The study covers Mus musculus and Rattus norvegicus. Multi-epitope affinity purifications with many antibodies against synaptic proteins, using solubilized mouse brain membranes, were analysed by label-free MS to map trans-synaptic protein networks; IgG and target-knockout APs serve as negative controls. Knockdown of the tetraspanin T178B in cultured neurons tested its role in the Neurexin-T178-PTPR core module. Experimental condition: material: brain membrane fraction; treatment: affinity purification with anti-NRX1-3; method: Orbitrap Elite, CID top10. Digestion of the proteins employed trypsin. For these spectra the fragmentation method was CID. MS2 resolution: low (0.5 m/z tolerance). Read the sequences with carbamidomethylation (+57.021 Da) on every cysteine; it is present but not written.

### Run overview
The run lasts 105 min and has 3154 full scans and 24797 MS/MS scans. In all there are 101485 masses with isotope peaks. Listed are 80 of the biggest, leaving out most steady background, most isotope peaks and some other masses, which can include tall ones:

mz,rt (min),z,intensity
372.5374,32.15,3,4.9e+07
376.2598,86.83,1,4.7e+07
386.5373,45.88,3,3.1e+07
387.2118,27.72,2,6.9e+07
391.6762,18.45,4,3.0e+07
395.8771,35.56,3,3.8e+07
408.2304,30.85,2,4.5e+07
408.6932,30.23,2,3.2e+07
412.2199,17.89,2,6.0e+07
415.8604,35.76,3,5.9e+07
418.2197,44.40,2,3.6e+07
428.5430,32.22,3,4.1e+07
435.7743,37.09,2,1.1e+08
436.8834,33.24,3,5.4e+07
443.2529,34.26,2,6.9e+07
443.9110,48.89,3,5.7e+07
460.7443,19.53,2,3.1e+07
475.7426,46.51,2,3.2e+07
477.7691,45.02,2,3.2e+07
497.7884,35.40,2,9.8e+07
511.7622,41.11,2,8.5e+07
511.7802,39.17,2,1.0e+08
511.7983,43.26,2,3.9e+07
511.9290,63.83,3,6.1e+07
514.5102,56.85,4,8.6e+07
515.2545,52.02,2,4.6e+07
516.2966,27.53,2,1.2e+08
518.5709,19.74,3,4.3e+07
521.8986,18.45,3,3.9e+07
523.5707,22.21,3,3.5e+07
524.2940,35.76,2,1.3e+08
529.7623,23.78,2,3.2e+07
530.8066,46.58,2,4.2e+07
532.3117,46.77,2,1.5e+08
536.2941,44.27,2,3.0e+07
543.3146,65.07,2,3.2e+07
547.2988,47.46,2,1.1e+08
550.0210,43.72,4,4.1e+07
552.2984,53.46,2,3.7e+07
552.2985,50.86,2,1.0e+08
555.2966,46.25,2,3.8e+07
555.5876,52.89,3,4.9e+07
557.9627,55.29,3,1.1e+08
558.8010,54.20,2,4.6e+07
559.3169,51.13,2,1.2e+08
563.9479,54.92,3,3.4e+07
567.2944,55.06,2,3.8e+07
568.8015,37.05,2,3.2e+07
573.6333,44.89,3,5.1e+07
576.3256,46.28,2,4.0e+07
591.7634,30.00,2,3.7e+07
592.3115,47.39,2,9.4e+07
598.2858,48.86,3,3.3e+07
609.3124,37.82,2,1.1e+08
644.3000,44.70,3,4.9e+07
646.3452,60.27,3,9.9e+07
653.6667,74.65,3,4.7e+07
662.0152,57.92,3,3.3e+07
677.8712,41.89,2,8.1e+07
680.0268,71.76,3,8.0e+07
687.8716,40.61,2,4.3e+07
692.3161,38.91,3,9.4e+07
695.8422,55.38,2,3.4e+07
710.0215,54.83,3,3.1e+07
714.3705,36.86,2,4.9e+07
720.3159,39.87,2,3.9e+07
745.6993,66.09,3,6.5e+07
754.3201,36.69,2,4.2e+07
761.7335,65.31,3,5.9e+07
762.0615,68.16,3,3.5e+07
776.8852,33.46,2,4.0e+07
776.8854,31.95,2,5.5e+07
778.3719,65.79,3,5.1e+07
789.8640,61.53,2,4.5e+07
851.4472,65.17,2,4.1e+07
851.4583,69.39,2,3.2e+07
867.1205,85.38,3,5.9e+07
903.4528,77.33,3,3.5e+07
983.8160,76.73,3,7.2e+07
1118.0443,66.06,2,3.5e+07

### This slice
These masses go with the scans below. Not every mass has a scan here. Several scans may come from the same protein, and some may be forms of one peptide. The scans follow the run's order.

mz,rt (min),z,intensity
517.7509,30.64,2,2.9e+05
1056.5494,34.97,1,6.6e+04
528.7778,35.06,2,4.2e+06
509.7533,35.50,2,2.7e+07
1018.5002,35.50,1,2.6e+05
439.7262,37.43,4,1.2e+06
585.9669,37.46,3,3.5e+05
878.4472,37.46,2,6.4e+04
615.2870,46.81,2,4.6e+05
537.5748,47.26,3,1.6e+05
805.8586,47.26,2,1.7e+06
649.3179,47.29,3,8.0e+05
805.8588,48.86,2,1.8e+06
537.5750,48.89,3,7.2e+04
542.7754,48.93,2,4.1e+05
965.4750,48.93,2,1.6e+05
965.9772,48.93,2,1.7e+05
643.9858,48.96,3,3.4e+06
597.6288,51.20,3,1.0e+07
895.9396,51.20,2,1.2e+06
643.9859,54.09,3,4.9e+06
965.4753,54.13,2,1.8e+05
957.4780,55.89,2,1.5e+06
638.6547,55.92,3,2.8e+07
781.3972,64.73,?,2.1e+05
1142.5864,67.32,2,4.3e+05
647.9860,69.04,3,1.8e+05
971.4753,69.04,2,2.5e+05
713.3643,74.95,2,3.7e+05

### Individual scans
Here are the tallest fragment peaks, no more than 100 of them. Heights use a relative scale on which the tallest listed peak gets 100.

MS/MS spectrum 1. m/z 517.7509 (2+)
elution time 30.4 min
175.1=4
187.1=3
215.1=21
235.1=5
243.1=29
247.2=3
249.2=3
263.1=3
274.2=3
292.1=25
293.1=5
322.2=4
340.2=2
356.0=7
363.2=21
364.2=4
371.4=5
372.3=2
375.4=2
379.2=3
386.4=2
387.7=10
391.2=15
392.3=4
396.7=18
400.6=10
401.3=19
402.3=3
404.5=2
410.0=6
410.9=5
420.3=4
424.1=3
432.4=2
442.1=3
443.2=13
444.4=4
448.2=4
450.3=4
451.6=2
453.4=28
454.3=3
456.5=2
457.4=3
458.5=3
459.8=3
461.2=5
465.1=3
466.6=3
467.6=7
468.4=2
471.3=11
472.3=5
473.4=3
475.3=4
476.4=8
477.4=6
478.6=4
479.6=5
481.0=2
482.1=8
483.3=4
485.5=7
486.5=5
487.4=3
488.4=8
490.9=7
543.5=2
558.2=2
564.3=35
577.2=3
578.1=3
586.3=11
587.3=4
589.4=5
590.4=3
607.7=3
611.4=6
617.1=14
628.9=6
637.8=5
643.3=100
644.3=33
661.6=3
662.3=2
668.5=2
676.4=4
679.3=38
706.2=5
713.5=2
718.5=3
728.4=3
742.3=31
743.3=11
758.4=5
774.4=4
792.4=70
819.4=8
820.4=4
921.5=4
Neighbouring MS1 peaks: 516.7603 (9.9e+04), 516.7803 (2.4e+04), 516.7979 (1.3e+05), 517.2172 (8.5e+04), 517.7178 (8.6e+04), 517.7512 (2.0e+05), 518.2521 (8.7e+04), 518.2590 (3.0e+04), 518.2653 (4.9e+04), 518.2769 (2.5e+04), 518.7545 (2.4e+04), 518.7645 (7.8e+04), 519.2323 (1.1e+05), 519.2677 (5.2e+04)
Best match: LELDGGQM(+15.99)R
P(correct): 99%
Source protein: Neurexin-2 (Nrxn2, E9Q7X7)
Ions assigned: 175.1: y1; 215.1: a2; 243.1: b2; 322.2: y2; 387.7: y7-H2O++; 396.7: y7++; 450.3: y3; 453.4: b4-H2O; 454.3: b4-H2O isotope; 471.3: b4; 564.3: y5; 679.3: y6; 713.5: b7; 774.4: y7-H2O; 792.4: y7; 921.5: y8

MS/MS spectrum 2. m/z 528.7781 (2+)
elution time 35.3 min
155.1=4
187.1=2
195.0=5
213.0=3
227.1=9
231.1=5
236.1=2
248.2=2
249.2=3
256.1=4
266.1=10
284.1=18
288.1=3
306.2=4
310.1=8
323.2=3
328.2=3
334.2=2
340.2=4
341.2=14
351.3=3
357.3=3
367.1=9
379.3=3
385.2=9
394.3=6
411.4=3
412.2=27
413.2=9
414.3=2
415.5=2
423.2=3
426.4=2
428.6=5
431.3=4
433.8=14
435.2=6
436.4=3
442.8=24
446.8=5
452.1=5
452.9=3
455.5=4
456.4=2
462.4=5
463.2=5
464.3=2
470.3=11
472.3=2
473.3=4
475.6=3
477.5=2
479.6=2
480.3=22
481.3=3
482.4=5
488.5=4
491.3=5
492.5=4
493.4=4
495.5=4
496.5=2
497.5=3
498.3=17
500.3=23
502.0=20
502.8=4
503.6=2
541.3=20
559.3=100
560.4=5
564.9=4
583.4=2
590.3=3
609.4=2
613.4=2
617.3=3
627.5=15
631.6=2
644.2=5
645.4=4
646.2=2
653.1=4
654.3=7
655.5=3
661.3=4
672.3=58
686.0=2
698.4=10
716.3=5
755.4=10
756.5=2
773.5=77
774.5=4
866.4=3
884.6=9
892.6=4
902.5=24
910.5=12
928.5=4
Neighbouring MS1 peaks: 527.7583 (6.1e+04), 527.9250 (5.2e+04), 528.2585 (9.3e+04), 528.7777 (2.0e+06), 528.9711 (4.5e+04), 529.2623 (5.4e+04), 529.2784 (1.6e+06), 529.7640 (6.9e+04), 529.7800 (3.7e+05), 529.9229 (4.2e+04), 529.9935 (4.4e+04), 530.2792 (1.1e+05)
Best match: GPETLFAGHK
P(correct): 99%
Source protein: Neurexin-2 (Nrxn2, E9Q7X7)
Ions assigned: 155.1: b2; 256.1: a3; 266.1: b3-H2O or y2-H2O; 284.1: b3 or y2; 323.2: y3-H2O; 341.2: y3; 357.3: a4; 367.1: b4-H2O; 385.2: b4; 412.2: y4; 413.2: y4 isotope; 442.8: y8-H2O++; 470.3: a5; 480.3: b5-H2O; 481.3: b5-H2O isotope; 498.3: b5; 500.3: y9++; 541.3: y5-H2O; 559.3: y5; 560.4: y5 isotope; 672.3: y6; 698.4: b7-H2O; 716.3: b7; 755.4: b8-H2O or y7-H2O; 773.5: y7; 774.5: y7 isotope; 884.6: y8-H2O; 902.5: y8; 910.5: b9

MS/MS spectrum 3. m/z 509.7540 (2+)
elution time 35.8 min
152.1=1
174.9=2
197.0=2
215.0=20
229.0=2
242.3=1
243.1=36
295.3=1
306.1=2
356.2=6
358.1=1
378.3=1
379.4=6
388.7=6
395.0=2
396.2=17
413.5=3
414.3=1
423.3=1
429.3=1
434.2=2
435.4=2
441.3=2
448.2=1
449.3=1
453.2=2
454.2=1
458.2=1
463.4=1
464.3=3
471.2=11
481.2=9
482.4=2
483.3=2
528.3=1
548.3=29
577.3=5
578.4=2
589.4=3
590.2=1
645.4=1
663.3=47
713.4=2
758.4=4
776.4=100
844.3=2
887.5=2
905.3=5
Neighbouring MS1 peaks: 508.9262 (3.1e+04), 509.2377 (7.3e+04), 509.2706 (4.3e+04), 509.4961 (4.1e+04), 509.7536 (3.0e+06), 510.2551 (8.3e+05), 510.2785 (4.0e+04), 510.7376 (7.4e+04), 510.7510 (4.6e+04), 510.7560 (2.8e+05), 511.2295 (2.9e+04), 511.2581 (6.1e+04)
Against scan 1, this peptide measures about 15.99 Da lighter. The peaks in common include scan 1's b2, b4 and b7. Moved by the same mass: that scan's y2 to 306.1, y3 to 434.2, y5 to 548.3, y6 to 663.3, y7 to 776.4.
Best match: LELDGGQMR
P(correct): 99%
Source protein: Neurexin-2 (Nrxn2, E9Q7X7)
Ions assigned: 215.0: a2; 243.1: b2; 306.1: y2; 356.2: b3; 388.7: y7++; 434.2: y3; 471.2: b4; 528.3: b5; 548.3: y5; 663.3: y6; 713.4: b7; 758.4: y7-H2O; 776.4: y7; 887.5: y8-H2O; 905.3: y8

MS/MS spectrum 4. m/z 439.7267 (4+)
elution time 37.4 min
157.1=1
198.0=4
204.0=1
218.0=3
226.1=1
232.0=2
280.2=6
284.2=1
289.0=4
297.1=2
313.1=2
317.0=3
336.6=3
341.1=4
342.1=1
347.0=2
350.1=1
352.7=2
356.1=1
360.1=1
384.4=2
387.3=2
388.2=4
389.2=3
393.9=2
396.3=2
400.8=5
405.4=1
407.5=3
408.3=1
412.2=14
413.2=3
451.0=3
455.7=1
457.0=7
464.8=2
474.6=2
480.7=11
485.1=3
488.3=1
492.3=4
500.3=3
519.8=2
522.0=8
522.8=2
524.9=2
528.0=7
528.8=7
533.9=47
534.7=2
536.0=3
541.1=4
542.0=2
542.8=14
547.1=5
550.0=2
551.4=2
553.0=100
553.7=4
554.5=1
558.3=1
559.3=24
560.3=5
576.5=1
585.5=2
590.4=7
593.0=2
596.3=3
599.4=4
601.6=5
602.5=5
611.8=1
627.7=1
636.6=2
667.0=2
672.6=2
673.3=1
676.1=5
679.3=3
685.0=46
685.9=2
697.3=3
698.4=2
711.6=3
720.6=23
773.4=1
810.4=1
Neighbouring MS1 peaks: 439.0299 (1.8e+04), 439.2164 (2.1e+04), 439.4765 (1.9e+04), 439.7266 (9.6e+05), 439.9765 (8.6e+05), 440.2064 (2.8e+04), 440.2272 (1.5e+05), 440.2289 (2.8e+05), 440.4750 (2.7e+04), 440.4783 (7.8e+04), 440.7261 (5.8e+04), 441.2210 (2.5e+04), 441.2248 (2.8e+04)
Compared with scan 2, this peptide measures about 699.34 Da heavier. Shared peaks include that scan's y3, y4, y5 and y9++.
Best match: VGCAPSKGPETLFAGHK
P(correct): 99%
Source protein: Neurexin-2 (Nrxn2, E9Q7X7)
Ions assigned: 317.0: b3; 341.1: y3; 388.2: b4; 412.2: y4; 413.2: y4 isotope; 480.7: y14+++; 485.1: b5; 500.3: y9++; 533.9: y15+++ or b11-H2O++; 542.8: b11++; 553.0: y16+++; 559.3: y5; 560.3: y5 isotope; 599.4: b12++; 685.0: y13++; 720.6: y14++

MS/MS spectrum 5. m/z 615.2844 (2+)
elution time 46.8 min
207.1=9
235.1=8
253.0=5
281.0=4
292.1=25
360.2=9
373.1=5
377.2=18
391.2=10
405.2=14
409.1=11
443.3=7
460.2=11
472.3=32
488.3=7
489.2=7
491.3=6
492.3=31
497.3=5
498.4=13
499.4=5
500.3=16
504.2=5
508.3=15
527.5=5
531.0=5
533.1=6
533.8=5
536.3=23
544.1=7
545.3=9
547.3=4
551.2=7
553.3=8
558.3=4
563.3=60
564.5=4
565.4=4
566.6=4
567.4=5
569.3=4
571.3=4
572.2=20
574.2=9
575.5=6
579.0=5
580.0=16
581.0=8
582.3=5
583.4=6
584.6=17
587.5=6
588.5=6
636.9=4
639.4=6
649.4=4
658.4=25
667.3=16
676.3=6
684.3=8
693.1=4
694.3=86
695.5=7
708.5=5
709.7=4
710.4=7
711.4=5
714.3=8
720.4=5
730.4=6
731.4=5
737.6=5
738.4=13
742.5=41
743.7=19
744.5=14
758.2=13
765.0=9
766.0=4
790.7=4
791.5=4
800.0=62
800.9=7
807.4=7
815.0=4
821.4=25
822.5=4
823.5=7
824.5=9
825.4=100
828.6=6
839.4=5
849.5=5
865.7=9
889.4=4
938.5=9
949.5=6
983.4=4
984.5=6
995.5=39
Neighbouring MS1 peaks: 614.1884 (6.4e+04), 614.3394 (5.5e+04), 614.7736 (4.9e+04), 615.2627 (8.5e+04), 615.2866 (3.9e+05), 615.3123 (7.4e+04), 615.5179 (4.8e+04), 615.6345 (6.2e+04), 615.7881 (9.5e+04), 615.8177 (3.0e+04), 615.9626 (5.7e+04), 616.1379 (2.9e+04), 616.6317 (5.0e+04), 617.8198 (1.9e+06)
Best match: AYGLMMATTS(+27.99)R
P(correct): 60%
Close rivals: AYGLMMATT(+27.99)SR (prob. 30%)
Source protein: Neurexin-2 (Nrxn2, E9Q7X7)
Ions assigned under the best match: 207.1: a2; 235.1: b2; 292.1: b3; 377.2: a4; 391.2: y3; 405.2: b4; 492.3: y4; 498.4: y9++; 508.3: a5; 536.3: b5; 545.3: y5-H2O; 563.3: y5; 580.0: y10++; 649.4: b6-H2O; 667.3: b6; 676.3: y6-H2O; 694.3: y6; 695.5: y6 isotope; 710.4: a7; 720.4: b7-H2O; 738.4: b7; 807.4: y7-H2O; 821.4: b8-H2O; 822.5: b8-H2O isotope; 825.4: y7; 839.4: b8; 938.5: y8; 995.5: y9

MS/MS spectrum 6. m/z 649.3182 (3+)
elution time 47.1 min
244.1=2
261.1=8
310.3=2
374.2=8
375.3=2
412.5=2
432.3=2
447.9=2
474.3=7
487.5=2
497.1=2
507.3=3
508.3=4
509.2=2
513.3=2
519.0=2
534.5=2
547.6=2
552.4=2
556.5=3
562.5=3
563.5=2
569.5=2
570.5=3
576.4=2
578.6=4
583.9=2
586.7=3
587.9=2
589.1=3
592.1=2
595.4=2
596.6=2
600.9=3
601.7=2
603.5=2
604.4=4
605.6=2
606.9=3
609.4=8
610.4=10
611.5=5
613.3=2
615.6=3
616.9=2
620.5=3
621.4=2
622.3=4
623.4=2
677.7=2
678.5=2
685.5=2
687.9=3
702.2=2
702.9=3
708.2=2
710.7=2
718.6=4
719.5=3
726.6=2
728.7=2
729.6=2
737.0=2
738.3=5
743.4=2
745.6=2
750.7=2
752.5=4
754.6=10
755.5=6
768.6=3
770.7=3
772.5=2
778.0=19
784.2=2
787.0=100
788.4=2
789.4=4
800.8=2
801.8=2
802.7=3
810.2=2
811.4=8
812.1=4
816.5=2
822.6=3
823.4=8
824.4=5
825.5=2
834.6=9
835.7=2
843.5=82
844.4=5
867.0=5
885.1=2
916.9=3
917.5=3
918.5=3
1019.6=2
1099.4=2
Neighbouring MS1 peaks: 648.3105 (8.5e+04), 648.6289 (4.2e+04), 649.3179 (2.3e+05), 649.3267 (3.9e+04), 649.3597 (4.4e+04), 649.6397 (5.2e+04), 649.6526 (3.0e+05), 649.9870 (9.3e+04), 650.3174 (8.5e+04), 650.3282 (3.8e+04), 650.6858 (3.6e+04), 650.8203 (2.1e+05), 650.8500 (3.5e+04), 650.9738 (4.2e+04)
Best match: IM(+15.99)LPTAM(+15.99)HTEAEDVSLR
P(correct): 99%
Source protein: Neurexin-2 (Nrxn2, E9Q7X7)
Ions assigned: 261.1: b2; 374.2: b3; 474.3: y4; 687.9: y12++; 738.3: y13++; 778.0: y14-H2O++ or b14-NH3++; 787.0: y14++; 789.4: y7; 834.6: y15-H2O++; 843.5: y15++; 916.9: y16++; 918.5: y8

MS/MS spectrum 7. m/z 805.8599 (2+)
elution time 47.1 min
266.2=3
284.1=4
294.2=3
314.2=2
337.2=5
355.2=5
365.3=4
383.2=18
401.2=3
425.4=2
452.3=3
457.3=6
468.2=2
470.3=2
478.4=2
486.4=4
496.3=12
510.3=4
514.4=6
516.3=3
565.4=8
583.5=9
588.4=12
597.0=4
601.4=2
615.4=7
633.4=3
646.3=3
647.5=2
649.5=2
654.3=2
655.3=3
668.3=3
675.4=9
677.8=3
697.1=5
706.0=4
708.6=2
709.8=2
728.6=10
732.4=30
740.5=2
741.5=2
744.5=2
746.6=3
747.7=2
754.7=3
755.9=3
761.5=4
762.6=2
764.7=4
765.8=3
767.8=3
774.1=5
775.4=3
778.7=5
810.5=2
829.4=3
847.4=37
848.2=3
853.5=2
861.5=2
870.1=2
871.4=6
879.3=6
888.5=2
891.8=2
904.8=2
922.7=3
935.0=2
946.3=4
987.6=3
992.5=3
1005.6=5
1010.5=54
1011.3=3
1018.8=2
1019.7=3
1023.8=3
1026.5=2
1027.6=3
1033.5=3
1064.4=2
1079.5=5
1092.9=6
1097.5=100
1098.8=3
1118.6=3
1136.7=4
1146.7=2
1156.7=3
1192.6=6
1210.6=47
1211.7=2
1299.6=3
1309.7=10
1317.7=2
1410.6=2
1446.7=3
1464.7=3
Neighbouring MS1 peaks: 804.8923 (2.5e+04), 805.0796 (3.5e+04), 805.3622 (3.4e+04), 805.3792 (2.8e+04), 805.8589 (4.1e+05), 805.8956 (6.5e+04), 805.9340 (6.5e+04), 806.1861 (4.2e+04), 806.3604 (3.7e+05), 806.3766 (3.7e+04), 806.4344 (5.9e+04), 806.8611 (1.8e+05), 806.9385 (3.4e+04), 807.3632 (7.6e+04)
Best match: EATVLSYDGSMYM(+15.99)K
P(correct): 98%
Source protein: Neurexin-2 (Nrxn2, E9Q7X7)
Ions assigned: 284.1: b3-H2O; 294.2: y2; 383.2: b4-H2O; 401.2: b4; 457.3: y3; 486.4: a5; 496.3: b5-H2O; 514.4: b5; 583.5: b6-H2O; 588.4: y4; 601.4: b6; 675.4: y5; 732.4: y6; 829.4: y7-H2O; 847.4: y7; 848.2: y7 isotope; 861.5: b8-H2O; 992.5: y8-H2O; 1005.6: b10-H2O; 1010.5: y8; 1011.3: y8 isotope; 1079.5: y9-H2O; 1097.5: y9; 1136.7: b11-H2O; 1192.6: y10-H2O; 1210.6: y10; 1211.7: y10 isotope; 1299.6: b12-H2O; 1309.7: y11; 1317.7: b12; 1410.6: y12; 1446.7: b13-H2O

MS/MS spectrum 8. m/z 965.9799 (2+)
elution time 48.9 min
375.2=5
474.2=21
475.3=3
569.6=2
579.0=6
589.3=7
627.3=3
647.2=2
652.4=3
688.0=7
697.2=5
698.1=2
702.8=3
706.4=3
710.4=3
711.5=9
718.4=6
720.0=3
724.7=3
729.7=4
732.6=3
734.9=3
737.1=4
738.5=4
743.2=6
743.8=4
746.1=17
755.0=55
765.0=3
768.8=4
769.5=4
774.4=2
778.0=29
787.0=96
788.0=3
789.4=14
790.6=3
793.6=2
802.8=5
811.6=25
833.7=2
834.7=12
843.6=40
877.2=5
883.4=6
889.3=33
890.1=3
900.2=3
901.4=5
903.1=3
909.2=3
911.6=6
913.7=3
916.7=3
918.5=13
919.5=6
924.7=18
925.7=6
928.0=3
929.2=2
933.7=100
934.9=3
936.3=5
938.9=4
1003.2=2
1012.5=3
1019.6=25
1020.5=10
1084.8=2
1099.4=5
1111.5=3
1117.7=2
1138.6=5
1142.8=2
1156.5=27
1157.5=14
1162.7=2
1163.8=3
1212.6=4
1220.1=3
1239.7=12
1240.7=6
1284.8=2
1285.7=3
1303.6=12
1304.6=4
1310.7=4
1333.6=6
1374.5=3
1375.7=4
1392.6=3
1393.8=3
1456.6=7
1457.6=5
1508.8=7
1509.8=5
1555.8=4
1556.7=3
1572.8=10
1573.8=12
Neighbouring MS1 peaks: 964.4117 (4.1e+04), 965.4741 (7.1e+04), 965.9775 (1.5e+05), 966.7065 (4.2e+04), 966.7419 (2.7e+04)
Best match: IMLPTAM(+15.99)HTEAEDVSLR selected as M+1
P(correct): 99%
Source protein: Neurexin-2 (Nrxn2, E9Q7X7)
Ions assigned: 375.2: y3; 474.2: y4; 475.3: y4 isotope; 589.3: y5; 627.3: b6; 718.4: y6; 774.4: b7; 778.0: y14-H2O++; 787.0: y14++; 789.4: y7; 843.6: y15++; 883.4: a8; 901.4: y8-NH3; 918.5: y8; 919.5: y8 isotope; 1012.5: b9; 1019.6: y9; 1020.5: y9 isotope; 1138.6: y10-H2O; 1156.5: y10; 1157.5: y10 isotope; 1212.6: b11; 1285.7: y11-H2O; 1303.6: y11; 1304.6: y11 isotope; 1456.6: b13; 1572.8: y14; 1573.8: y14 isotope

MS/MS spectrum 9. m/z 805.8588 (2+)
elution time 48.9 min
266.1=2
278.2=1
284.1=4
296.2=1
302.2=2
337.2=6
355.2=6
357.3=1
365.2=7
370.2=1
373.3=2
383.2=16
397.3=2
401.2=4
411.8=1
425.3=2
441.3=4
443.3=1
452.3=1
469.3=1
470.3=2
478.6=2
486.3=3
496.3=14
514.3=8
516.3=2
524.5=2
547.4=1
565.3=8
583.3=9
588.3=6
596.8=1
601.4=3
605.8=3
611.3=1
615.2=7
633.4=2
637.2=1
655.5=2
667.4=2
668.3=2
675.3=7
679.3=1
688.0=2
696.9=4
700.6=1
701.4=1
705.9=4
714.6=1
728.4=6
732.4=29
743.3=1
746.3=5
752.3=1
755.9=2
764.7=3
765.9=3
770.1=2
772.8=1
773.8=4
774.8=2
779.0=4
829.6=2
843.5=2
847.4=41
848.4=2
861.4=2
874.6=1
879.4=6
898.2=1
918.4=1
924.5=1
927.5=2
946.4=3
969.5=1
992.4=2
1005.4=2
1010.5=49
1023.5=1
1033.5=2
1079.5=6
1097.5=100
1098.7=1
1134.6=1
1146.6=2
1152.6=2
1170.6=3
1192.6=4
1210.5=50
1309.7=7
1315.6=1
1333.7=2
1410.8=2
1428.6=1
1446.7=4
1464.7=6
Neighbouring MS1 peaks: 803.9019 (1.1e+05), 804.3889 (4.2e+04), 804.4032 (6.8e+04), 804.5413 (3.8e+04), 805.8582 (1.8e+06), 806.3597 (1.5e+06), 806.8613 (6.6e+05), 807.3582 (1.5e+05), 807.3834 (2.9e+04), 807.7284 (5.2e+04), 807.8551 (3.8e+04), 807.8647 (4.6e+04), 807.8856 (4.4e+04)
Same precursor as scan 7, but 2 min later. A modification may sit on another residue here, which would move the fragments between the two sites. Shared peaks include scan 7's y4, y5, y6, y7, y8, y9, y10 and y11.
Best match: EATVLSYDGSM(+15.99)YMK
P(correct): 99%
Source protein: Neurexin-2 (Nrxn2, E9Q7X7)
Ions assigned: 284.1: b3-H2O; 383.2: b4-H2O; 401.2: b4; 441.3: y3; 486.3: a5; 496.3: b5-H2O; 514.3: b5; 583.3: b6-H2O; 588.3: y4; 601.4: b6; 605.8: y10++; 655.5: y11++; 675.3: y5; 705.9: y12++; 732.4: y6; 746.3: b7-H2O; 847.4: y7; 848.4: y7 isotope; 879.4: b8; 992.4: y8-H2O; 1010.5: y8; 1079.5: y9-H2O; 1097.5: y9; 1152.6: b11-H2O; 1170.6: b11; 1192.6: y10-H2O; 1210.5: y10; 1309.7: y11; 1446.7: b13-H2O

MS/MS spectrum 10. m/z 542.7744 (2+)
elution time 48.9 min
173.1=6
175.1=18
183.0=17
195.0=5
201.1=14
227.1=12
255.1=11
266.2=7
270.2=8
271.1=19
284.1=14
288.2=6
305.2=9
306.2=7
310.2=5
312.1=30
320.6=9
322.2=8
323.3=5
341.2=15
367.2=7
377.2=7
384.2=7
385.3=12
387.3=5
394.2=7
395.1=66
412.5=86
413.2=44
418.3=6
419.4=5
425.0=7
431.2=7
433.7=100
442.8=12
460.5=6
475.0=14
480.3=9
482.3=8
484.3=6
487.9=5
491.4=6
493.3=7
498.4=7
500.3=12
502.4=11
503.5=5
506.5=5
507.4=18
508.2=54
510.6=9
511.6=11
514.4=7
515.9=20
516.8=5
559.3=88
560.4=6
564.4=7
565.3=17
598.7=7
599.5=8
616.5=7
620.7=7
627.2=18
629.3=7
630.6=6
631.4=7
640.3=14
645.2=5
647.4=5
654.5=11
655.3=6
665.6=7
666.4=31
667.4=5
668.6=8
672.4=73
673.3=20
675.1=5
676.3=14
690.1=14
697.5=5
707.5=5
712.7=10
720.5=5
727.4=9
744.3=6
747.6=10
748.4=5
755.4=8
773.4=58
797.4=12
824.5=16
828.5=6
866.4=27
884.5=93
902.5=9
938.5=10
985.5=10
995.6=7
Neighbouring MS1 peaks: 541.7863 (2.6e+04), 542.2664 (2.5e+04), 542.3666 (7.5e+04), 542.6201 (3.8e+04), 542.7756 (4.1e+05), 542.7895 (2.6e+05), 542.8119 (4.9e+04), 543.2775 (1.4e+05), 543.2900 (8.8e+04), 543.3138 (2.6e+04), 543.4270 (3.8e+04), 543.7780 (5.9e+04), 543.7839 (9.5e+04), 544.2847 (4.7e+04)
Relative to scan 2, this peptide measures about 27.99 Da heavier. The peaks in common include that scan's y3, y5, y6, y7, y8 and y9++. Moved by the same mass: scan 2's b2 to 183.0, b4 to 413.2, b7 to 744.3, b9 to 938.5.
Best match: (+27.99)-GPETLFAGHK
P(correct): 90%
Source protein: Neurexin-2 (Nrxn2, E9Q7X7)
Ions assigned: 183.0: b2; 266.2: y2-H2O; 284.1: a3 or y2; 312.1: b3; 341.2: y3; 385.3: a4; 394.2: y4-H2O; 395.1: b4-H2O; 413.2: b4; 500.3: y9++; 508.2: b5-H2O; 559.3: y5; 560.4: y5 isotope; 672.4: y6; 744.3: b7; 755.4: y7-H2O; 773.4: y7; 902.5: y8; 938.5: b9

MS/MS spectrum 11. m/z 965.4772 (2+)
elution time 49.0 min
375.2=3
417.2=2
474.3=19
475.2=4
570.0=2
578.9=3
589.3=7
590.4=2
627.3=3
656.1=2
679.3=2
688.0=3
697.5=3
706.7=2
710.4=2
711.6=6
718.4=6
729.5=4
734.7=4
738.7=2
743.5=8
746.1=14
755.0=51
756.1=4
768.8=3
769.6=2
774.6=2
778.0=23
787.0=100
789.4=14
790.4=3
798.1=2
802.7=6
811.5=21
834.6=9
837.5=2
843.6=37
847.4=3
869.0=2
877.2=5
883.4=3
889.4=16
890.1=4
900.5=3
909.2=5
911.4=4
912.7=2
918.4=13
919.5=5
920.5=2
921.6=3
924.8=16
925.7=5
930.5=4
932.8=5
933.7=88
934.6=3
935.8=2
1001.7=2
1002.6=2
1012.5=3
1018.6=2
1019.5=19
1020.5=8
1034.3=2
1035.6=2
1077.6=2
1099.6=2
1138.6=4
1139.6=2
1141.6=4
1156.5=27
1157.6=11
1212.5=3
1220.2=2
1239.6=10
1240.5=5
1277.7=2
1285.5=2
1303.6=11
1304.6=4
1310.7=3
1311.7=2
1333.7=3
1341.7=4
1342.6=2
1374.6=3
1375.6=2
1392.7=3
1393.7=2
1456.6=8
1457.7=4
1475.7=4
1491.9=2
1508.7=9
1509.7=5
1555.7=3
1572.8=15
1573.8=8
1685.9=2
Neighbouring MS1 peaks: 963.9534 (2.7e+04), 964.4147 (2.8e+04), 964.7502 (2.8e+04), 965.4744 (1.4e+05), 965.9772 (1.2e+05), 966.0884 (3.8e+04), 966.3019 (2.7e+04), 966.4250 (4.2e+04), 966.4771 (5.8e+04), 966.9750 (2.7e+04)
Relative to scan 6, this peptide measures about 15.99 Da lighter. Recurring here: that scan's y4, y7, y8, y12++, y14++ and y15++.
Best match: IMLPTAM(+15.99)HTEAEDVSLR
P(correct): 99%
Source protein: Neurexin-2 (Nrxn2, E9Q7X7)
Ions assigned: 375.2: y3; 474.3: y4; 475.2: y4 isotope; 578.9: y10++; 589.3: y5; 590.4: y5 isotope; 627.3: b6; 688.0: y12++; 718.4: y6; 778.0: y14-H2O++; 787.0: y14++; 789.4: y7; 790.4: y7 isotope; 834.6: y15-H2O++; 843.6: y15++; 883.4: a8; 911.4: b8; 918.4: y8; 919.5: y8 isotope; 1012.5: b9; 1019.5: y9; 1020.5: y9 isotope; 1138.6: y10-H2O; 1141.6: b10; 1156.5: y10; 1157.6: y10 isotope; 1212.5: b11; 1303.6: y11; 1304.6: y11 isotope; 1341.7: b12; 1342.6: b12 isotope; 1374.6: y12; 1375.6: y12 isotope; 1456.6: b13; 1475.7: y13; 1572.8: y14; 1573.8: y14 isotope

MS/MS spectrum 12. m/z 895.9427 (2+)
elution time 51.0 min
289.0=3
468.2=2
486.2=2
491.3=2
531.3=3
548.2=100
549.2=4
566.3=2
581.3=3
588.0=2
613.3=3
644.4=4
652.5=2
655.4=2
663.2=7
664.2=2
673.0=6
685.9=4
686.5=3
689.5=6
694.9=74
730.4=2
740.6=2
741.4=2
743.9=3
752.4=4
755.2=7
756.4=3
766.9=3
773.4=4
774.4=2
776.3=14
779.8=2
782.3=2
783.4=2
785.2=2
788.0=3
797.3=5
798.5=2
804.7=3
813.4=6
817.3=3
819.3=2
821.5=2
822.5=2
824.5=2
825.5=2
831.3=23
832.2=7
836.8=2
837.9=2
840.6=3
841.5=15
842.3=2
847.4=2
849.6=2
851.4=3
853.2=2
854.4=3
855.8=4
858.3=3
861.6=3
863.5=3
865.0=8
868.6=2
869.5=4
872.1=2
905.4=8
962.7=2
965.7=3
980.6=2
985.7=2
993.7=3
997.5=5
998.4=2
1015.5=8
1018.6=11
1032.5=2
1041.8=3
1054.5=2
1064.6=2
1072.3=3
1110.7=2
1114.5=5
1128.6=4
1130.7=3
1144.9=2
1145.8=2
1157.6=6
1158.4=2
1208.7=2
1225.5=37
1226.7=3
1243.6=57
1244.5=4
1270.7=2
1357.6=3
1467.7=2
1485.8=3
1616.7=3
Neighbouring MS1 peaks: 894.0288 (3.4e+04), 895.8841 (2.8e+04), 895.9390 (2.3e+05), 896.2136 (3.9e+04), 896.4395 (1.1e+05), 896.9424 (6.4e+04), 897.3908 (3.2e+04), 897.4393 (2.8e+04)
Relative to scan 3, the neutral mass is about 772.38 Da heavier. Recurring here: that scan's y5, y6, y7 and y8. Moved by the same mass: scan 3's b2 to 1015.5 (b9 here), b3 to 1128.6 (b10 here), b4 to 1243.6 (b11 here).
Best match: ESADTLRLELDGGQMR
P(correct): 99%
Source protein: Neurexin-2 (Nrxn2, E9Q7X7)
Ions assigned: 486.2: b5-H2O; 531.3: y5-NH3; 548.2: y5; 549.2: y5 isotope; 644.4: y11++; 663.2: y6; 664.2: y6 isotope; 694.9: y12++; 752.4: y13++; 773.4: b7; 774.4: b7 isotope; 776.3: y7; 788.0: y14++; 831.3: y15++; 905.4: y8; 997.5: b9-H2O; 1015.5: b9; 1018.6: y9; 1110.7: b10-H2O; 1128.6: b10; 1157.6: y10-NH3; 1158.4: y10-NH3 isotope; 1225.5: b11-H2O; 1243.6: b11; 1244.5: b11 isotope; 1357.6: b13; 1467.7: b14-H2O; 1616.7: b15

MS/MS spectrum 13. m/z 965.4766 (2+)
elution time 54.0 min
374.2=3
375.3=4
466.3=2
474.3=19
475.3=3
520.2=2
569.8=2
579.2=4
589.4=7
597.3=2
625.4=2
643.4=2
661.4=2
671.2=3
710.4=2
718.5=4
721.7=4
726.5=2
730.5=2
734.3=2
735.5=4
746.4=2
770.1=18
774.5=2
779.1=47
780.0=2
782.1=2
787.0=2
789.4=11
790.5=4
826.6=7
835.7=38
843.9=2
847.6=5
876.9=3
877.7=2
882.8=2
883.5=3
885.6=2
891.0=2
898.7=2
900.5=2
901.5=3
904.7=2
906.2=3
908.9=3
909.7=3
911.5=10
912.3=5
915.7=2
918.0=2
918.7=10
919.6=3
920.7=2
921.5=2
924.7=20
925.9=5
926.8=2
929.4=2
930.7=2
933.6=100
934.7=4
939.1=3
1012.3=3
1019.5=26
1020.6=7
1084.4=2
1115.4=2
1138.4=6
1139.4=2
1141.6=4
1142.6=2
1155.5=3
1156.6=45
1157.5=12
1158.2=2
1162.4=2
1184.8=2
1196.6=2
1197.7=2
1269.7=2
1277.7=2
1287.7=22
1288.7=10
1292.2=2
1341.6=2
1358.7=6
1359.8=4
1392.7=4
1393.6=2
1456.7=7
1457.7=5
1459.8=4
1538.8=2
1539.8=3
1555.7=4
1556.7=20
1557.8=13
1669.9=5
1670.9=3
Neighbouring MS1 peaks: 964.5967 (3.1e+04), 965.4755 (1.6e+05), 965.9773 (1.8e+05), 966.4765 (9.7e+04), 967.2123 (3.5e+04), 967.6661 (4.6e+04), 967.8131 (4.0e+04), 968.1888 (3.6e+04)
Same precursor as scan 11, but 5 min later. A modification may sit on another residue here, which would move the fragments between the two sites. The peaks in common include scan 11's y3, y4, y5, y6, y7, y8, y9 and y10.
Best match: IM(+15.99)LPTAMHTEAEDVSLR
P(correct): 99%
Source protein: Neurexin-2 (Nrxn2, E9Q7X7)
Ions assigned: 374.2: b3; 375.3: y3; 474.3: y4; 475.3: y4 isotope; 589.4: y5; 643.4: b6; 718.5: y6; 730.5: y13++; 746.4: a7; 770.1: y14-H2O++; 779.1: y14++; 789.4: y7; 790.5: y7 isotope; 835.7: y15++; 900.5: y8-H2O; 901.5: y8-NH3; 908.9: y16++; 911.5: b8; 912.3: b8 isotope; 918.7: y8; 919.6: y8 isotope; 1019.5: y9; 1020.6: y9 isotope; 1141.6: b10; 1142.6: b10 isotope; 1156.6: y10; 1157.5: y10 isotope; 1269.7: y11-H2O; 1287.7: y11; 1288.7: y11 isotope; 1358.7: y12; 1359.8: y12 isotope; 1456.7: b13; 1457.7: b13 isotope; 1459.8: y13; 1538.8: y14-H2O; 1539.8: y14-NH3; 1555.7: b14; 1556.7: y14; 1557.8: y14 isotope; 1669.9: y15; 1670.9: y15 isotope

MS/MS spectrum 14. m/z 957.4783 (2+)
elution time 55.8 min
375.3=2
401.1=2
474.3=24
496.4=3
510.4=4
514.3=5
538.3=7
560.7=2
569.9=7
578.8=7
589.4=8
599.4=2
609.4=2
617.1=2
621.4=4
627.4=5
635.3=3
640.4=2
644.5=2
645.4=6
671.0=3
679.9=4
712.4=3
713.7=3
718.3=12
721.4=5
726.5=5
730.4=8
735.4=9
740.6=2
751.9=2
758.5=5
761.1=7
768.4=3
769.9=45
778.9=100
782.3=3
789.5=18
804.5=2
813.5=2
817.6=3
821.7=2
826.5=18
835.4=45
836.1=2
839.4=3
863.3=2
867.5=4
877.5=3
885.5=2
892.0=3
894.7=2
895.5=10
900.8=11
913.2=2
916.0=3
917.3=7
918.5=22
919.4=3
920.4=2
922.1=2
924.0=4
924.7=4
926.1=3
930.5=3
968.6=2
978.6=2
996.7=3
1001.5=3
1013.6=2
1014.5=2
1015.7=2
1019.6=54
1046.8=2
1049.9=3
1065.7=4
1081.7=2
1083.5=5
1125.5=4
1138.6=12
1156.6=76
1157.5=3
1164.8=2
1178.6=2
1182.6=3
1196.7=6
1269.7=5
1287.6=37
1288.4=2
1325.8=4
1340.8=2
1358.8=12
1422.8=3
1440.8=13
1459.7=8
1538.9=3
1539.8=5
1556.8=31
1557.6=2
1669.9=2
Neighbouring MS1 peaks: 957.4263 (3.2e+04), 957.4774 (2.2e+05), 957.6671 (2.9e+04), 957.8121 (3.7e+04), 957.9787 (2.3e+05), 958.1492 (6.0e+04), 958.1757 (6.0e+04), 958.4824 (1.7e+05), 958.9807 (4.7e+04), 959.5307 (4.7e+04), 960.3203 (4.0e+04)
Against scan 13, this peptide measures about 16.00 Da lighter. Recurring here: that scan's y10, y11, y12, y13, y14, y14++, y15 and y15++. Moved by the same mass, divided by the ion's charge: scan 13's b6 to 627.4, b8 to 895.5, b10 to 1125.5, b13 to 1440.8, y16++ to 900.8.
Best match: IMLPTAMHTEAEDVSLR
P(correct): 99%
Source protein: Neurexin-2 (Nrxn2, E9Q7X7)
Ions assigned: 375.3: y3; 474.3: y4; 538.3: b5-H2O; 578.8: y10++; 589.4: y5; 599.4: a6; 609.4: b6-H2O; 627.4: b6; 679.9: y12++; 718.3: y6; 758.5: b7; 769.9: y14-H2O++; 778.9: y14++; 789.5: y7; 826.5: y15-H2O++; 835.4: y15++; 867.5: a8; 877.5: b8-H2O; 895.5: b8; 900.8: y16++; 918.5: y8; 919.4: y8 isotope; 968.6: a9; 978.6: b9-H2O; 996.7: b9; 1001.5: y9-H2O; 1019.6: y9; 1125.5: b10; 1138.6: y10-H2O; 1156.6: y10; 1157.5: y10 isotope; 1178.6: b11-H2O; 1196.7: b11; 1269.7: y11-H2O; 1287.6: y11; 1325.8: b12; 1358.8: y12; 1440.8: b13; 1459.7: y13; 1556.8: y14; 1557.6: y14 isotope; 1669.9: y15

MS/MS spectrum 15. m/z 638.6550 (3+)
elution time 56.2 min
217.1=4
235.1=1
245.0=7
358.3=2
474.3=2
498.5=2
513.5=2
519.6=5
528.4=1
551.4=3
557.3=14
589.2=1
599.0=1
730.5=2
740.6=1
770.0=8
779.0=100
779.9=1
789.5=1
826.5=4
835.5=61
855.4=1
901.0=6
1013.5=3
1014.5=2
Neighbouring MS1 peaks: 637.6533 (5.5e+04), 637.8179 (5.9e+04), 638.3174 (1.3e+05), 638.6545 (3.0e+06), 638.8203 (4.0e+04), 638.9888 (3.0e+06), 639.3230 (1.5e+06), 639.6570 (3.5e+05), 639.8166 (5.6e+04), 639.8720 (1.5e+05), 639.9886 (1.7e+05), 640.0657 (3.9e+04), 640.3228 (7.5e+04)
Same neutral mass as scan 14, at another charge and at about the same time. The peaks in common include scan 14's y4, y14++, y15++ and y16++.
Best match: IMLPTAMHTEAEDVSLR
P(correct): 99%
Source protein: Neurexin-2 (Nrxn2, E9Q7X7)
Ions assigned: 217.1: a2; 245.0: b2; 474.3: y4; 519.6: y14+++; 557.3: y15+++; 770.0: y14-H2O++; 779.0: y14++; 826.5: y15-H2O++; 835.5: y15++; 901.0: y16++

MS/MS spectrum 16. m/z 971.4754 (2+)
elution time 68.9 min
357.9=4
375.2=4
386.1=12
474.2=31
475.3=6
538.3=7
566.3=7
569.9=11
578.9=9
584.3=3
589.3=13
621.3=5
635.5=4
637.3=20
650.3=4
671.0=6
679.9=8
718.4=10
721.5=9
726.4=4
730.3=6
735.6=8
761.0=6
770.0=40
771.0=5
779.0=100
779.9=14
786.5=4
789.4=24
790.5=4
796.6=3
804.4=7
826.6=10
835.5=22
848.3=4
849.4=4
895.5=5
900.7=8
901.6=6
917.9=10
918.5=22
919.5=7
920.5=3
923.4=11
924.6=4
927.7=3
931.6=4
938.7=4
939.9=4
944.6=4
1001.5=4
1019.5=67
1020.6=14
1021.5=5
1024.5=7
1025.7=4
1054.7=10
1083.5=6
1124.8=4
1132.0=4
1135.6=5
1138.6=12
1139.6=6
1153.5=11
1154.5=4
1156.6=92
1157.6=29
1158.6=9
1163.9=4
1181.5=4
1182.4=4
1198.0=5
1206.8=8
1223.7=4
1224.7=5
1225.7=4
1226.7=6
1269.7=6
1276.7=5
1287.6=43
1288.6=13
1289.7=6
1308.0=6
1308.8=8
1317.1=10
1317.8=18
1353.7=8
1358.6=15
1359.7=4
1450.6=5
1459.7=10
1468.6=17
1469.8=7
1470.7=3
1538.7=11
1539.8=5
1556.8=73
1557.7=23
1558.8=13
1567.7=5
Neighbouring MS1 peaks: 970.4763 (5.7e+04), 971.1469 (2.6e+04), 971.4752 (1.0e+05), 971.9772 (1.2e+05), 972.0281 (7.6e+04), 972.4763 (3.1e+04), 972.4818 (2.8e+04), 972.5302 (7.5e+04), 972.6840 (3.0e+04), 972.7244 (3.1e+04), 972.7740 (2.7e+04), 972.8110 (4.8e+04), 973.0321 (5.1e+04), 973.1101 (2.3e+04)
Relative to scan 15, this peptide measures about 27.99 Da heavier. The peaks in common include scan 15's y4, y14++ and y15++.
Best match: (+27.99)-IMLPTAMHTEAEDVSLR
P(correct): 85%
Source protein: Neurexin-2 (Nrxn2, E9Q7X7)
Ions assigned: 375.2: y3; 386.1: b3; 474.2: y4; 475.3: y4 isotope; 566.3: b5-H2O; 569.9: y10-H2O++; 578.9: y10++; 584.3: b5; 589.3: y5; 637.3: b6-H2O; 679.9: y12++; 718.4: y6; 721.5: y13-H2O++; 730.3: y13++; 770.0: y14-H2O++; 779.0: y14++; 786.5: b7; 789.4: y7; 790.5: y7 isotope; 826.6: y15-H2O++; 835.5: y15++; 918.5: y8; 919.5: y8 isotope; 923.4: b8; 924.6: b8 isotope; 1001.5: y9-H2O; 1019.5: y9; 1020.6: y9 isotope; 1024.5: b9; 1135.6: b10-H2O; 1138.6: y10-H2O; 1139.6: y10-H2O isotope; 1153.5: b10; 1154.5: b10 isotope; 1156.6: y10; 1157.6: y10 isotope; 1224.7: b11; 1225.7: b11 isotope; 1269.7: y11-H2O; 1287.6: y11; 1288.6: y11 isotope; 1353.7: b12; 1358.6: y12; 1359.7: y12 isotope; 1450.6: b13-H2O; 1459.7: y13; 1468.6: b13; 1469.8: b13 isotope; 1538.7: y14-H2O; 1539.8: y14-H2O isotope; 1556.8: y14; 1557.7: y14 isotope; 1567.7: b14

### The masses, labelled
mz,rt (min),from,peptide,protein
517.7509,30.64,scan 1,LELDGGQM(+15.99)R,Nrxn2
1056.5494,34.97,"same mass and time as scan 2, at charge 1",GPETLFAGHK,Nrxn2
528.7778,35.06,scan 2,GPETLFAGHK,Nrxn2
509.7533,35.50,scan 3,LELDGGQMR,Nrxn2
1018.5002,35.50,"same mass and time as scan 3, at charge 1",LELDGGQMR,Nrxn2
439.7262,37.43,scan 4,VGCAPSKGPETLFAGHK,Nrxn2
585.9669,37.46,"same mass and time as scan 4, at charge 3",VGCAPSKGPETLFAGHK,Nrxn2
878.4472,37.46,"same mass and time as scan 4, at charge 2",VGCAPSKGPETLFAGHK,Nrxn2
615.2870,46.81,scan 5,AYGLMMATTS(+27.99)R (site uncertain),Nrxn2
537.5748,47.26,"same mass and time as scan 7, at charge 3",EATVLSYDGSMYM(+15.99)K,Nrxn2
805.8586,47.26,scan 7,EATVLSYDGSMYM(+15.99)K,Nrxn2
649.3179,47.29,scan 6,IM(+15.99)LPTAM(+15.99)HTEAEDVSLR,Nrxn2
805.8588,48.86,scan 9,EATVLSYDGSM(+15.99)YMK,Nrxn2
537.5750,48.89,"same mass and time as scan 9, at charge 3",EATVLSYDGSM(+15.99)YMK,Nrxn2
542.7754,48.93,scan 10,(+27.99)-GPETLFAGHK,Nrxn2
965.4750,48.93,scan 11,IMLPTAM(+15.99)HTEAEDVSLR,Nrxn2
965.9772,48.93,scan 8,IMLPTAM(+15.99)HTEAEDVSLR selected as M+1,Nrxn2
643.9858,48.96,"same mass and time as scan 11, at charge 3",IMLPTAM(+15.99)HTEAEDVSLR,Nrxn2
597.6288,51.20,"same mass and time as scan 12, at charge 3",ESADTLRLELDGGQMR,Nrxn2
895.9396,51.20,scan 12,ESADTLRLELDGGQMR,Nrxn2
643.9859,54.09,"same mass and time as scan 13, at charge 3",IM(+15.99)LPTAMHTEAEDVSLR,Nrxn2
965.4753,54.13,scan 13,IM(+15.99)LPTAMHTEAEDVSLR,Nrxn2
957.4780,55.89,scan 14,IMLPTAMHTEAEDVSLR,Nrxn2
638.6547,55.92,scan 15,IMLPTAMHTEAEDVSLR,Nrxn2
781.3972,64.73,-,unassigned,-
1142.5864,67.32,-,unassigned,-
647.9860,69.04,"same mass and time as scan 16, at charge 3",(+27.99)-IMLPTAMHTEAEDVSLR,Nrxn2
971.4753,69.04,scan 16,(+27.99)-IMLPTAMHTEAEDVSLR,Nrxn2
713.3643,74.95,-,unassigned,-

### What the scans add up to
- Scans 1, 2, 3, 4, 5, 6, 7, 8, 9, 10, 11, 12, 13, 14, 15 and 16: 7 peptides of Neurexin-2 (Nrxn2, E9Q7X7). These scans cover residues 729-759, 765-791 and 801-817 of its 1710 residues.